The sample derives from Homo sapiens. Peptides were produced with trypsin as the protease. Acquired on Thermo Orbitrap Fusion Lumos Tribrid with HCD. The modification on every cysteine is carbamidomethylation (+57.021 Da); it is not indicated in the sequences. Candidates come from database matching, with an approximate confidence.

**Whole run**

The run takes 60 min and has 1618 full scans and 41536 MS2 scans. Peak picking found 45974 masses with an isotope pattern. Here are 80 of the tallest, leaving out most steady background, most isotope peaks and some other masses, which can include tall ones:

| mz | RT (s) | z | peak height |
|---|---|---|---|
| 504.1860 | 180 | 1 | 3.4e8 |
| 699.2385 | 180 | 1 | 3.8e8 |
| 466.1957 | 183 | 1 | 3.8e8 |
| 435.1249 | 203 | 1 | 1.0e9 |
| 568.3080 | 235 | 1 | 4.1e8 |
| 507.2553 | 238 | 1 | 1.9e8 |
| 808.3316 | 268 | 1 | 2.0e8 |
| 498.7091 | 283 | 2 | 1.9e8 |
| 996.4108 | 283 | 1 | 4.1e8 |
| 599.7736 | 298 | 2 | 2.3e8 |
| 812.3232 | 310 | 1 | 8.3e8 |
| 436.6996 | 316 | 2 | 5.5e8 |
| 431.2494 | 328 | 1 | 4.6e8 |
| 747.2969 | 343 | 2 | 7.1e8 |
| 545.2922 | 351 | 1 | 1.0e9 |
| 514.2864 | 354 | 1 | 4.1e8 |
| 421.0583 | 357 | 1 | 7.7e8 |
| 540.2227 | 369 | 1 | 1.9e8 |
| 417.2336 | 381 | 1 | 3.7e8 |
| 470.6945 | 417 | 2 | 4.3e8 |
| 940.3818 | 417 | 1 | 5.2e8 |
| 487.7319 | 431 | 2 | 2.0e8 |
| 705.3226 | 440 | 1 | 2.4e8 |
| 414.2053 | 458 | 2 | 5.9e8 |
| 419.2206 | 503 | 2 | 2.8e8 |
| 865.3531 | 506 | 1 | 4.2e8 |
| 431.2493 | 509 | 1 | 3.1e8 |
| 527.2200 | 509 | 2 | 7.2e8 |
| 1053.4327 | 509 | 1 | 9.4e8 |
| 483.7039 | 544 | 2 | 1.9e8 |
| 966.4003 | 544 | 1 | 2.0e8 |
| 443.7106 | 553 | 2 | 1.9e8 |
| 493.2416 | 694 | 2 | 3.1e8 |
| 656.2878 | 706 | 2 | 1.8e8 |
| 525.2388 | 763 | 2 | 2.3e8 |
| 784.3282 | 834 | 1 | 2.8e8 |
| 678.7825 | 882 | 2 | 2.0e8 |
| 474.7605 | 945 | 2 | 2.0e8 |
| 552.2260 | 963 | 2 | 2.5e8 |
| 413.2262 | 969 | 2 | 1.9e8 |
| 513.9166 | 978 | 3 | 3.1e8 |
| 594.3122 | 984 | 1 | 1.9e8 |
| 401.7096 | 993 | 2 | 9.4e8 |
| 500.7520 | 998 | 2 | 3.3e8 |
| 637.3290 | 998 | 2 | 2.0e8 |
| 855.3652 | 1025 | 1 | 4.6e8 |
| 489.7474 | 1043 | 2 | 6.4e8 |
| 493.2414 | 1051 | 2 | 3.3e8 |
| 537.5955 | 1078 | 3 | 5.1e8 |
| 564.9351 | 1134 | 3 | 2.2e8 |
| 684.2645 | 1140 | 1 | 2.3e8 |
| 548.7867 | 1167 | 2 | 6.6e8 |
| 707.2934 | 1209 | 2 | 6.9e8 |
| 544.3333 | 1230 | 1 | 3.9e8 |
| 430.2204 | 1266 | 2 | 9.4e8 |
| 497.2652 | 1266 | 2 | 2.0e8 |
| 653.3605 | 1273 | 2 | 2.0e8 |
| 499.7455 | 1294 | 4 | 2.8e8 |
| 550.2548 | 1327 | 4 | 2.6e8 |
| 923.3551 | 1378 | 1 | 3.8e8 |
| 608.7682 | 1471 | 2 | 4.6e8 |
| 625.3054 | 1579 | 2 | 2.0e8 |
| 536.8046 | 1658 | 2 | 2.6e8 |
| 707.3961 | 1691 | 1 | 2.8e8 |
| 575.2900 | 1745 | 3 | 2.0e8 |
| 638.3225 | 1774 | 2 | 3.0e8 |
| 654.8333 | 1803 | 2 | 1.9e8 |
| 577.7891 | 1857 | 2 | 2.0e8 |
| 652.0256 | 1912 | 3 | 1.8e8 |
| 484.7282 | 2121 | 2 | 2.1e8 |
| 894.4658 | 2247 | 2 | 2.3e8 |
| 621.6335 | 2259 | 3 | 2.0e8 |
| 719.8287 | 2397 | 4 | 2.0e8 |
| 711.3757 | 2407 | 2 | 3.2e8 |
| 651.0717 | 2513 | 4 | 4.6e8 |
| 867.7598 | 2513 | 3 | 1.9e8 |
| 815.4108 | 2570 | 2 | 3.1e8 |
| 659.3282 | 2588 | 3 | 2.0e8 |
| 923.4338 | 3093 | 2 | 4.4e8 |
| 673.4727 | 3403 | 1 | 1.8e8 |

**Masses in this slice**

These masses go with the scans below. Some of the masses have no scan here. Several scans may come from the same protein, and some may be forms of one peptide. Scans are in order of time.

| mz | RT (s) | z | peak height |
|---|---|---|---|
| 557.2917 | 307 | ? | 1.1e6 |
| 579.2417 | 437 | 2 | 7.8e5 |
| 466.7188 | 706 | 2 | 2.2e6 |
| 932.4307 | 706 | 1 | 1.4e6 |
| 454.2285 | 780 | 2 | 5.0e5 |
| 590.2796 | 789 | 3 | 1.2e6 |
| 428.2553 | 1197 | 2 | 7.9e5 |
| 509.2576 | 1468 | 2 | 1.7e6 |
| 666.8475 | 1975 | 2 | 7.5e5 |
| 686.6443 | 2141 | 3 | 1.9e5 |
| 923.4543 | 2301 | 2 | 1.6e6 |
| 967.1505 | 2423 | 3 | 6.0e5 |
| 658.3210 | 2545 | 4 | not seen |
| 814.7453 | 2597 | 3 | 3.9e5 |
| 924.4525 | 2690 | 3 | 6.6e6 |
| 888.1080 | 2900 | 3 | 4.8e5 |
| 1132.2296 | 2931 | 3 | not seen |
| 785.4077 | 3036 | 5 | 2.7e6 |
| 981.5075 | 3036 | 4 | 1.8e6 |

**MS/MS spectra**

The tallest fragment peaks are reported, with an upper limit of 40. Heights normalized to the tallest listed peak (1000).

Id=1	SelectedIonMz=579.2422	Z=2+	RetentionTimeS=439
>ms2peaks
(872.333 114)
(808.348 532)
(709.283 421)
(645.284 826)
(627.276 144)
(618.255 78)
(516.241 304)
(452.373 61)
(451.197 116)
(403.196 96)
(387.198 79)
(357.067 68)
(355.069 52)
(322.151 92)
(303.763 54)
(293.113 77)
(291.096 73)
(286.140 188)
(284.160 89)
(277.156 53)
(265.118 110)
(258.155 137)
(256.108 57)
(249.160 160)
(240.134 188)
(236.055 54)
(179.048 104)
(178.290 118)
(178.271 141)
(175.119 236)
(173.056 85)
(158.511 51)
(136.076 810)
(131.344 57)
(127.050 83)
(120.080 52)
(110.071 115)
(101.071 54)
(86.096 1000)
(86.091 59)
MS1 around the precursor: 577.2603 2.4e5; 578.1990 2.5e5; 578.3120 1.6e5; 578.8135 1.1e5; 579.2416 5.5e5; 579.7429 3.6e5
Top hit: GDLYEEEM(+15.99)R (confidence 99%)
Source protein: Vimentin (VIM, P08670)
Fragment ions: 175.12 (y1), 322.15 (y2), 451.20 (y3), 709.28 (y5), 872.33 (y6), 173.06 (b2), 286.14 (b3), 258.16 (y2-CH4SO), 387.20 (y3-CH4SO), 516.24 (y4-CH4SO), 645.28 (y5-CH4SO), 808.35 (y6-CH4SO), 249.16 (int. LY-CO), 265.12 (int. YE-CO), 277.16 (int. LY), 293.11 (int. YE), 86.10 (imm L/I), 136.08 (imm Y)

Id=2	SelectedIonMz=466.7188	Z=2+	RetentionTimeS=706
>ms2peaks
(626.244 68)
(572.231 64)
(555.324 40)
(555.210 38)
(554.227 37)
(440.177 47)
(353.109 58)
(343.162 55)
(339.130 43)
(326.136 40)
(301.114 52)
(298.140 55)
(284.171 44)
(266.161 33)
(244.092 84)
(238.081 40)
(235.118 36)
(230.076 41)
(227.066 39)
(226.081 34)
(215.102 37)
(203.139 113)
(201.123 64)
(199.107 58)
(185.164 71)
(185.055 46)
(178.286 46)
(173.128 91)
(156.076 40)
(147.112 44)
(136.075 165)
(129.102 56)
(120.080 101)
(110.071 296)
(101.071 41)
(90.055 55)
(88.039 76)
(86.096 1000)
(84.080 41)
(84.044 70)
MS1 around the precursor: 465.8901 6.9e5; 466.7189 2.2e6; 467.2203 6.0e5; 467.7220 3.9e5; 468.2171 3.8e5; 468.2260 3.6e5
Top hit: QDVDNASLA (confidence 99%)
Source protein: Vimentin (VIM, P08670)
Fragment ions: 90.06 (y1), 203.14 (y2), 244.09 (b2), 343.16 (b3), 572.23 (b5), 226.08 (b2-H2O), 227.07 (b2-NH3), 326.14 (b3-NH3), 440.18 (b4-H2O), 626.24 (b6-NH3), 101.07 (a1), 173.13 (int. SL-CO), 201.12 (int. SL), 215.10 (int. DV), 230.08 (int. DN), 301.11 (int. DNA), 84.04 (imm Q-NH3), 86.10 (imm L/I), 88.04 (imm D)

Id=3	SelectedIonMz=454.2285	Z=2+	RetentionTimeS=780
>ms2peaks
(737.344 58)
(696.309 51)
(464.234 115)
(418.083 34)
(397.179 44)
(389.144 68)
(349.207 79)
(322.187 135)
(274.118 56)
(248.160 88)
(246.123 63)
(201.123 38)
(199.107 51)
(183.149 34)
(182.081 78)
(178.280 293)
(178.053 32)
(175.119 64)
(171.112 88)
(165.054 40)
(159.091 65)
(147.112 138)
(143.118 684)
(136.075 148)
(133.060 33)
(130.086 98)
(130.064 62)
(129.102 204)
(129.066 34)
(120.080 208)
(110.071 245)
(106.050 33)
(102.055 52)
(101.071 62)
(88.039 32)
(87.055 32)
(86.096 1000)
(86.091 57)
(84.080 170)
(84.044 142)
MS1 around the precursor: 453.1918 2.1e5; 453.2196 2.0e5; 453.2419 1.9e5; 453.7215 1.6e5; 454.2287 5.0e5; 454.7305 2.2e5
Top hit: GLSWDTTK (confidence 99%)
Source protein: Heterogeneous nuclear ribonucleoprotein D0 (HNRNPD, Q14103)
Fragment ions: 147.11 (y1), 248.16 (y2), 349.21 (y3), 464.23 (y4), 737.34 (y6), 171.11 (b2), 129.10 (y1-H2O), 130.09 (y1-NH3), 143.12 (a2), 201.12 (int. LS), 246.12 (int. SW-CO), 274.12 (int. SW), 389.14 (int. SWD), 84.08 (imm K-NH3), 86.10 (imm L/I), 88.04 (imm D), 159.09 (imm W)

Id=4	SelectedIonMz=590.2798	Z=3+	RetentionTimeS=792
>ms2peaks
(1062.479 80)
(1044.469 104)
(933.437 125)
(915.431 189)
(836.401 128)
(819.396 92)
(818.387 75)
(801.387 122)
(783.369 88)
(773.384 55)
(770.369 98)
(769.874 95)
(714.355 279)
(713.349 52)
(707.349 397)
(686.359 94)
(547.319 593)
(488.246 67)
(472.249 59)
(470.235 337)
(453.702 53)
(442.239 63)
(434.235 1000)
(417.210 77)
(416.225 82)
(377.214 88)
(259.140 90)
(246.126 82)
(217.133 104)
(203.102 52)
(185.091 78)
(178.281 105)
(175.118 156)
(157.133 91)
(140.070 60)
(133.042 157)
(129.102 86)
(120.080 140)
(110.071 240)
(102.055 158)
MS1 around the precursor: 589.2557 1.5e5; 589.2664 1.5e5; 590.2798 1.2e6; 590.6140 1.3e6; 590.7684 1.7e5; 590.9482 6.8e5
Top hit: ETTRPFSNECLGTTR (confidence 99%)
Source protein: Peptidyl-glycine alpha-amidating monooxygenase (PAM, P19021)
Fragment ions: 175.12 (y1), 377.21 (y3), 434.24 (y4), 547.32 (y5), 707.35 (y6), 836.40 (y7), 769.87 (y13^2), 488.25 (b4), 819.40 (b7), 933.44 (b8), 1062.48 (b9), 259.14 (y2-NH3), 416.23 (y4-H2O), 417.21 (y4-NH3), 818.39 (y7-H2O), 470.24 (b4-H2O), 714.36 (b6-H2O), 801.39 (b7-H2O), 915.43 (b8-H2O), 1044.47 (b9-H2O), 102.06 (a1), 203.10 (a2), 120.08 (imm F), 133.04 (imm C(cam))

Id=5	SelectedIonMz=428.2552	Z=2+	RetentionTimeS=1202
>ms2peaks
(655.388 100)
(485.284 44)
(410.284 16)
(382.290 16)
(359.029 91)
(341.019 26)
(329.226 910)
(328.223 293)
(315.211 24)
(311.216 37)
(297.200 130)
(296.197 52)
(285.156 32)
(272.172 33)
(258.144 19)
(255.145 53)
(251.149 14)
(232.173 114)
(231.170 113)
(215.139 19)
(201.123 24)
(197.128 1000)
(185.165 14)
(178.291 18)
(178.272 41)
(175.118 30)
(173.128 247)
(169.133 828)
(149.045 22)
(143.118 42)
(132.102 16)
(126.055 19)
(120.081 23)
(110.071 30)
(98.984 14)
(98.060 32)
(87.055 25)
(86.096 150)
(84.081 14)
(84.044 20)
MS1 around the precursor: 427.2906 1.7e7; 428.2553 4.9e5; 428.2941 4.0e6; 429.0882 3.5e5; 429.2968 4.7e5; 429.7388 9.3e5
Top hit: SLGINVPR (confidence 65%)
Source protein: UTP--glucose-1-phosphate uridylyltransferase (UGP2, Q16851), if the peptide is right
Fragment ions: 175.12 (y1), 272.17 (y2), 485.28 (y4), 655.39 (y6), 201.12 (b2), 258.14 (b3), 255.15 (y2-NH3), 173.13 (a2), 86.10 (imm L/I), 87.06 (imm N)

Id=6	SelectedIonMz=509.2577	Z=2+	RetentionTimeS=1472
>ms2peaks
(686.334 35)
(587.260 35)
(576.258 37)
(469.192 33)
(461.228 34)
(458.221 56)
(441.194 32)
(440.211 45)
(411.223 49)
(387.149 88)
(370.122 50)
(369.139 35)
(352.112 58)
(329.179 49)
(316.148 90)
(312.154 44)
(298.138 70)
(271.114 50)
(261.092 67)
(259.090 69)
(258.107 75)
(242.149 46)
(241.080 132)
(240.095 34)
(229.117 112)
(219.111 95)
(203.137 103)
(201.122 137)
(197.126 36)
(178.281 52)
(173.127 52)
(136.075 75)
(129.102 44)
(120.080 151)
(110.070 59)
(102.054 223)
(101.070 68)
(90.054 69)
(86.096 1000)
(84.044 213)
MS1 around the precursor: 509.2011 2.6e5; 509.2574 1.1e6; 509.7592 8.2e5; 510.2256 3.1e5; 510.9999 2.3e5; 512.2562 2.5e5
Top hit: VESLQEEIA (confidence 99%)
Source protein: Vimentin (VIM, P08670)
Fragment ions: 90.05 (y1), 203.14 (y2), 229.12 (b2), 316.15 (b3), 686.33 (b6), 298.14 (b3-H2O), 411.22 (b4-H2O), 201.12 (a2), 240.10 (int. QE-H2O), 241.08 (int. EE-H2O), 242.15 (int. LQ), 258.11 (int. QE), 259.09 (int. EE), 329.18 (int. SLQ), 369.14 (int. QEE-H2O), 387.15 (int. QEE), 458.22 (int. ESLQ), 84.04 (imm E-H2O), 86.10 (imm L/I), 101.07 (imm Q), 102.05 (imm E)

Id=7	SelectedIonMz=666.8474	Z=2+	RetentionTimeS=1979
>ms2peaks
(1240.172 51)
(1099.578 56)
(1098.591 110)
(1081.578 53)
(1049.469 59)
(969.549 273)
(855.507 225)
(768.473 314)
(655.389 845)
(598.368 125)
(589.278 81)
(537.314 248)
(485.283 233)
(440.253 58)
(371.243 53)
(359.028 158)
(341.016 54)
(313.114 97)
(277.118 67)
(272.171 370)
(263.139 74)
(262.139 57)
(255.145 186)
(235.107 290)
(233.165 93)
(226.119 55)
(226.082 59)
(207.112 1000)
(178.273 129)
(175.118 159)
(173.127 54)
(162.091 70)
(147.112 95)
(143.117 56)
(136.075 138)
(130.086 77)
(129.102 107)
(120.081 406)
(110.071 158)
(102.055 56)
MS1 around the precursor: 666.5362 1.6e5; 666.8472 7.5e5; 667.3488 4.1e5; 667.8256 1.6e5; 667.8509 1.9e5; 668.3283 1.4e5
Top hit: SFENSLGINVPR (confidence 99%)
Source protein: UTP--glucose-1-phosphate uridylyltransferase (UGP2, Q16851)
Fragment ions: 175.12 (y1), 272.17 (y2), 371.24 (y3), 485.28 (y4), 598.37 (y5), 655.39 (y6), 768.47 (y7), 855.51 (y8), 969.55 (y9), 1098.59 (y10), 235.11 (b2), 255.15 (y2-NH3), 207.11 (a2), 277.12 (int. FE), 102.06 (imm E), 120.08 (imm F)

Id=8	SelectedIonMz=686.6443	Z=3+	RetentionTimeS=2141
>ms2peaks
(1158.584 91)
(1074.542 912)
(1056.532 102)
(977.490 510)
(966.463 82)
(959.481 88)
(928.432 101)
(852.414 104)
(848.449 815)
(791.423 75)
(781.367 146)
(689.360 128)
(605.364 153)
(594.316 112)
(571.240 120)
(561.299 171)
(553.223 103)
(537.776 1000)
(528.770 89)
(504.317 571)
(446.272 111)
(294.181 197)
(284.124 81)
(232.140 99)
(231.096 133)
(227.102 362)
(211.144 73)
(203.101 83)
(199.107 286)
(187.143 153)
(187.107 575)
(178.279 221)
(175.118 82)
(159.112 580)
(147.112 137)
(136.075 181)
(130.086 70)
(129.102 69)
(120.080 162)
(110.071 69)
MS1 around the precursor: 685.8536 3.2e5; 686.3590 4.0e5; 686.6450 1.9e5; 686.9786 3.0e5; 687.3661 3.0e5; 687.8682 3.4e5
Top hit: MEENFAVEAANYQDTIGR (confidence 90%)
Source protein: Vimentin (VIM, P08670)
Fragment ions: 175.12 (y1), 232.14 (y2), 446.27 (y4), 561.30 (y5), 689.36 (y6), 852.41 (y7), 966.46 (y8), 120.08 (imm F), 136.08 (imm Y)

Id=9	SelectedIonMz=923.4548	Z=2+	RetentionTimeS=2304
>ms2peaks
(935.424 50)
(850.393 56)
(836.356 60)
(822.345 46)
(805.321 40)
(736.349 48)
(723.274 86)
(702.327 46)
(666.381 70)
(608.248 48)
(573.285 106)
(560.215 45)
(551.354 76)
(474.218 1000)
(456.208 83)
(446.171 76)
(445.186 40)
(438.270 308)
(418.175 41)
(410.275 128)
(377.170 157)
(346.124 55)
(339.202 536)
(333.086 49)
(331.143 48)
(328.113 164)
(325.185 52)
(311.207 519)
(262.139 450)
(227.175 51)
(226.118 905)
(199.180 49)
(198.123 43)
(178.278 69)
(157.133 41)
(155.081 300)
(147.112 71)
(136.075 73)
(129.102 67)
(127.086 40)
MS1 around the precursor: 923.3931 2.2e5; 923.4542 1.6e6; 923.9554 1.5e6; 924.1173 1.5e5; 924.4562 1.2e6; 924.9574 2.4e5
Top hit: PGAIVIDCGINYVPDDK (confidence 99%)
Source protein: C-1-tetrahydrofolate synthase, cytoplasmic (MTHFD1, P11586)
Fragment ions: 147.11 (y1), 262.14 (y2), 377.17 (y3), 474.22 (y4), 573.29 (y5), 736.35 (y6), 850.39 (y7), 155.08 (b2), 226.12 (b3), 339.20 (b4), 438.27 (b5), 551.35 (b6), 666.38 (b7), 129.10 (y1-H2O), 456.21 (y4-H2O), 127.09 (a2), 198.12 (a3), 311.21 (a4), 410.28 (a5), 328.11 (int. PDD), 331.14 (int. CGI), 333.09 (int. DCG), 445.19 (int. CGIN), 446.17 (int. IDCG), 136.08 (imm Y)

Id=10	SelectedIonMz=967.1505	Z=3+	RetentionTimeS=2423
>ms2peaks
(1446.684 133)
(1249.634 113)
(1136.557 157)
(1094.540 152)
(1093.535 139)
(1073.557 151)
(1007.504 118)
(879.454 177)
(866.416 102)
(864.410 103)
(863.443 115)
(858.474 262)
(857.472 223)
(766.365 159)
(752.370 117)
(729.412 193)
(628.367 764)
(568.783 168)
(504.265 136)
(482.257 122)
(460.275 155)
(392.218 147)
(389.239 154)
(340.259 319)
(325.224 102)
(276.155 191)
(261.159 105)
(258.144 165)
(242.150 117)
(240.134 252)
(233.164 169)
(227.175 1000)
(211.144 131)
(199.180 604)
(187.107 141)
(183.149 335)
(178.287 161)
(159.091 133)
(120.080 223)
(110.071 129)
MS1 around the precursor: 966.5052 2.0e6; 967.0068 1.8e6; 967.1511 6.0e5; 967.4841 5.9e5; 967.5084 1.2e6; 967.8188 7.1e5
Top hit: KLHEEEIQELQAQIQEQHVQIDVD (confidence 60%)
Source protein: Vimentin (VIM, P08670), if the peptide is right
Fragment ions: 766.37 (b6), 879.45 (b7), 1007.50 (b8), 504.27 (b8^2), 1136.56 (b9), 568.78 (b9^2), 1249.63 (b10), 110.07 (imm H)

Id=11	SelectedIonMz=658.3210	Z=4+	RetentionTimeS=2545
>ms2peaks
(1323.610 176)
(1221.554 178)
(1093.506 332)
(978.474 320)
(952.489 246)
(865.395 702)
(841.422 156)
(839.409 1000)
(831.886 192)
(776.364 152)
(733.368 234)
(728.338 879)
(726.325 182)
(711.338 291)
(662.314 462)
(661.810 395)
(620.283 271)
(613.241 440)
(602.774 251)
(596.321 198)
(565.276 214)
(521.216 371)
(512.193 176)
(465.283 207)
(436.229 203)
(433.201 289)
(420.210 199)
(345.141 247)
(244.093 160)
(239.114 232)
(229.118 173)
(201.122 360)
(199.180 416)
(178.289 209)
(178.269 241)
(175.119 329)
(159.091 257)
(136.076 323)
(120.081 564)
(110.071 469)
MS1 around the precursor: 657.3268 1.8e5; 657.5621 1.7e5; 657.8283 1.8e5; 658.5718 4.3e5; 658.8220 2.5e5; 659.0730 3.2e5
Top hit: LITHMQDLQEVTQDLHYENFR (confidence 99%)
Source protein: Septin-2 (SEPTIN2, Q15019)
Fragment ions: 175.12 (y1), 436.23 (y3), 565.28 (y4), 728.34 (y5), 865.40 (y6), 433.20 (y6^2), 978.47 (y7), 1093.51 (y8), 1221.55 (y9), 661.81 (y10^2), 711.34 (y11^2), 465.28 (b4), 596.32 (b5), 839.41 (b7), 420.21 (b7^2), 952.49 (b8), 602.77 (y9-NH3^2), 199.18 (a2), 201.12 (int. VT), 229.12 (int. DL), 239.11 (int. TH), 244.09 (int. QD), 345.14 (int. TQD), 512.19 (int. HMQD), 110.07 (imm H), 120.08 (imm F), 136.08 (imm Y), 662.31 (y10^2 isotope)

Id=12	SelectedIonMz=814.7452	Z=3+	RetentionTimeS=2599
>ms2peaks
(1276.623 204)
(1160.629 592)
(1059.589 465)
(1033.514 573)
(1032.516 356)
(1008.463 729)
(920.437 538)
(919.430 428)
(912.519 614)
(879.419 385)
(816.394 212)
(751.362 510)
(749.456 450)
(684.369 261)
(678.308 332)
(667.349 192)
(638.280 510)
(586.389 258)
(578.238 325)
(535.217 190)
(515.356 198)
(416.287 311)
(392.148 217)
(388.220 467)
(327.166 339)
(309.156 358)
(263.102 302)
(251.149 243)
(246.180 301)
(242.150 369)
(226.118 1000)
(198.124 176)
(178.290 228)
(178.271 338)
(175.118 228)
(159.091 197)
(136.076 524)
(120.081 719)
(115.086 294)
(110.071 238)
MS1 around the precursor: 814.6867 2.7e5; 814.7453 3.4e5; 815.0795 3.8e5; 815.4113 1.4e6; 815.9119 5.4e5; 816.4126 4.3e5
Top hit: LHEEEIQELQAQIQEQHVQI (confidence 85%)
Source protein: Vimentin (VIM, P08670)
Fragment ions: 251.15 (b2), 638.28 (b5), 751.36 (b6), 879.42 (b7), 1008.46 (b8), 242.15 (y2-H2O), 110.07 (imm H)

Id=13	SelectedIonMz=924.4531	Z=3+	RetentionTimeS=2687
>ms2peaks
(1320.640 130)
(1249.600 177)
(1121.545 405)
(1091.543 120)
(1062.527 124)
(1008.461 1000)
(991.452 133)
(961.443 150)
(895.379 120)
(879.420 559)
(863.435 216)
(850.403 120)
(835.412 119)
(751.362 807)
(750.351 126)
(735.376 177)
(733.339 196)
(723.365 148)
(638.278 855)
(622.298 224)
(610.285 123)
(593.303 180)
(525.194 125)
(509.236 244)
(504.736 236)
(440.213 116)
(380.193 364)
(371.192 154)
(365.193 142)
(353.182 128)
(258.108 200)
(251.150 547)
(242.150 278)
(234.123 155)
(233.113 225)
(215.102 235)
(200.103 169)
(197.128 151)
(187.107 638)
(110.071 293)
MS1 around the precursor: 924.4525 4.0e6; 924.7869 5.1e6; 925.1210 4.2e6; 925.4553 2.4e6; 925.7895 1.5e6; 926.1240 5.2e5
Compared with scan 12, this peptide measures about 329.12 Da heavier. The peaks in common include scan 12's b2, b5, b6, b7 and b8.
Top hit: LHEEEIQELQAQIQEQHVQIDVD (confidence 99%)
Source protein: Vimentin (VIM, P08670)
Fragment ions: 233.11 (y2), 251.15 (b2), 380.19 (b3), 509.24 (b4), 638.28 (b5), 751.36 (b6), 879.42 (b7), 440.21 (b7^2), 1008.46 (b8), 504.74 (b8^2), 1121.55 (b9), 1249.60 (b10), 1320.64 (b11), 215.10 (y2-H2O), 610.29 (a5), 723.37 (a6), 200.10 (int. QA), 242.15 (int. IQ), 258.11 (int. QE), 353.18 (int. EIQ-H2O), 365.19 (int. QHV), 371.19 (int. EIQ), 525.19 (int. HEEE), 110.07 (imm H)

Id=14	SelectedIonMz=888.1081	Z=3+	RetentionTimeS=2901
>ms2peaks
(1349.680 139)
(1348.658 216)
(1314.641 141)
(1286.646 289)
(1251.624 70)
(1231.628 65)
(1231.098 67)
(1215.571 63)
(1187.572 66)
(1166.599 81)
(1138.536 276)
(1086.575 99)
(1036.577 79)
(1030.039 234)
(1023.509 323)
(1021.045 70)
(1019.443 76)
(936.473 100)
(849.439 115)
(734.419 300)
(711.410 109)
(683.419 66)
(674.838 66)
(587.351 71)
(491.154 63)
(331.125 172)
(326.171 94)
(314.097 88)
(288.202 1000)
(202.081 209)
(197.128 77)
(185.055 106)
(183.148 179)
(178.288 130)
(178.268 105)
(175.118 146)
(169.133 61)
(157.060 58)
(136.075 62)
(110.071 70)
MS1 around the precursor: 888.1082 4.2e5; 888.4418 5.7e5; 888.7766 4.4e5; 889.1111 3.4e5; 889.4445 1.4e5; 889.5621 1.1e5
Top hit: SNECLGTTRPVVPIDSSDFALDIR (confidence 99%)
Source protein: Peptidyl-glycine alpha-amidating monooxygenase (PAM, P19021)
Fragment ions: 175.12 (y1), 288.20 (y2), 587.35 (y5), 734.42 (y6), 849.44 (y7), 936.47 (y8), 1023.51 (y9), 1138.54 (y10), 1251.62 (y11), 1348.66 (y12), 674.84 (y12^2), 1030.04 (y19^2), 1086.58 (y20^2), 1166.60 (y21^2), 202.08 (b2), 331.13 (b3), 491.15 (b4), 1019.44 (b9), 1215.57 (b11), 1314.64 (b12), 1021.05 (y19-H2O^2), 185.06 (b2-NH3), 314.10 (b3-NH3), 1187.57 (a11), 1286.65 (a12), 169.13 (int. PV-CO), 197.13 (int. PV), 326.17 (int. PID)

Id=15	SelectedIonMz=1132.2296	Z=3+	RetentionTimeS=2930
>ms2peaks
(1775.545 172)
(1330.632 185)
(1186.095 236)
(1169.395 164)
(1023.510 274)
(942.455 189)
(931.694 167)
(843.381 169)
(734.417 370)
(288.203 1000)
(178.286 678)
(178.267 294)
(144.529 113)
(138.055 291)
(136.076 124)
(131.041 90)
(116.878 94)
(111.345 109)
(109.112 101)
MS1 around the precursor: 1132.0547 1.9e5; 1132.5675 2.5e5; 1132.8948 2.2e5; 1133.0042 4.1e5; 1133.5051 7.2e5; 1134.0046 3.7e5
Top hit: ETTRPFSNECLGTTRPVVPIDSSDFALDIR picked at isotope +1 (confidence 60%)
Source protein: Peptidyl-glycine alpha-amidating monooxygenase (PAM, P19021), if the peptide is right
Fragment ions: 288.20 (y2), 734.42 (y6), 1023.51 (y9), 1186.10 (b21^2), 1330.63 (b24^2)

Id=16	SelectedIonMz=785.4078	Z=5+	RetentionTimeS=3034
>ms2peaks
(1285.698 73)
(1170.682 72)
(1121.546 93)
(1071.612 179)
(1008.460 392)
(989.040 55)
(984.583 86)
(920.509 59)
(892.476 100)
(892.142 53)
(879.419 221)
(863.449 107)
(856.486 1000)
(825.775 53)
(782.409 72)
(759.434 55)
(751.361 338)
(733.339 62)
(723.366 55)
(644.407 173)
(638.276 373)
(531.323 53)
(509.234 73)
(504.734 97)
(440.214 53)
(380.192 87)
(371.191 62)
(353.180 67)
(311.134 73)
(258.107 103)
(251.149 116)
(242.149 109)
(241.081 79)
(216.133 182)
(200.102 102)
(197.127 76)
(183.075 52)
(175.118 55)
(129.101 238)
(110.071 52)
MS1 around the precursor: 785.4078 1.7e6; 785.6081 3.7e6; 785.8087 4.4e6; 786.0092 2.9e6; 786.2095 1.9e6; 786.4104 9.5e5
Relative to scan 13, the neutral mass is about 1151.67 Da heavier. Shared peaks include scan 13's b4, b5, b6, b7, b7^2, b8, b8^2 and b9.
Top hit: LHEEEIQELQAQIQEQHVQIDVDVSKPDLTAALR (confidence 99%)
Source protein: Vimentin (VIM, P08670)
Fragment ions: 175.12 (y1), 531.32 (y5), 644.41 (y6), 759.43 (y7), 856.49 (y8), 984.58 (y9), 1071.61 (y10), 1170.68 (y11), 1285.70 (y12), 920.51 (y17^2), 989.04 (y18^2), 825.78 (y22^3), 892.14 (y24^3), 251.15 (b2), 380.19 (b3), 509.23 (b4), 638.28 (b5), 751.36 (b6), 879.42 (b7), 440.21 (b7^2), 1008.46 (b8), 504.73 (b8^2), 1121.55 (b9), 723.37 (a6), 200.10 (int. QA), 216.13 (int. SK), 242.15 (int. IQ), 258.11 (int. QE), 353.18 (int. EIQ-H2O), 371.19 (int. EIQ), 110.07 (imm H), 892.48 (y24^3 isotope)

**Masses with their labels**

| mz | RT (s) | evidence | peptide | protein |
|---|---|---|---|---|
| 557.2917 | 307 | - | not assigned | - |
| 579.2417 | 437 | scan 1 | GDLYEEEM(+15.99)R | VIM |
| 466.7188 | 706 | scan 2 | QDVDNASLA | VIM |
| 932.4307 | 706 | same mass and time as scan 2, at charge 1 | QDVDNASLA | VIM |
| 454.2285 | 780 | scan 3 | GLSWDTTK | HNRNPD |
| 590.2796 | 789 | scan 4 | ETTRPFSNECLGTTR | PAM |
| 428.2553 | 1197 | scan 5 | SLGINVPR (uncertain) | UGP2, if the peptide is right |
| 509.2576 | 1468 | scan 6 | VESLQEEIA | VIM |
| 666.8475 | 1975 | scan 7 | SFENSLGINVPR | UGP2 |
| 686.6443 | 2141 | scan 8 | MEENFAVEAANYQDTIGR | VIM |
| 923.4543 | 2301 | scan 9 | PGAIVIDCGINYVPDDK | MTHFD1 |
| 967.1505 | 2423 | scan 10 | KLHEEEIQELQAQIQEQHVQIDVD (uncertain) | VIM, if the peptide is right |
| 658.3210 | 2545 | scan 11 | LITHMQDLQEVTQDLHYENFR | SEPTIN2 |
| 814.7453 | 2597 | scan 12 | LHEEEIQELQAQIQEQHVQI | VIM |
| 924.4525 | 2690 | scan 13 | LHEEEIQELQAQIQEQHVQIDVD | VIM |
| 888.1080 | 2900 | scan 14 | SNECLGTTRPVVPIDSSDFALDIR | PAM |
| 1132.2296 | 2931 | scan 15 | ETTRPFSNECLGTTRPVVPIDSSDFALDIR picked at isotope +1 (uncertain) | PAM, if the peptide is right |
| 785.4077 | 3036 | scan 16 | LHEEEIQELQAQIQEQHVQIDVDVSKPDLTAALR | VIM |
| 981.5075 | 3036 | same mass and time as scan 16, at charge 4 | LHEEEIQELQAQIQEQHVQIDVDVSKPDLTAALR | VIM |

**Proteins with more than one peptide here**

- Scans 1, 2, 6, 8, 12, 13 and 16: 7 peptides of Vimentin (VIM, P08670). These scans cover residues 147-155, 208-216, 224-232, 237-270 and 347-364 of its 466 residues. Scan 10 may belong here too.
- Scans 4 and 14: 2 peptides of Peptidyl-glycine alpha-amidating monooxygenase (PAM, P19021). These scans cover residues 33-62 of its 973 residues. Scan 15 may belong here too.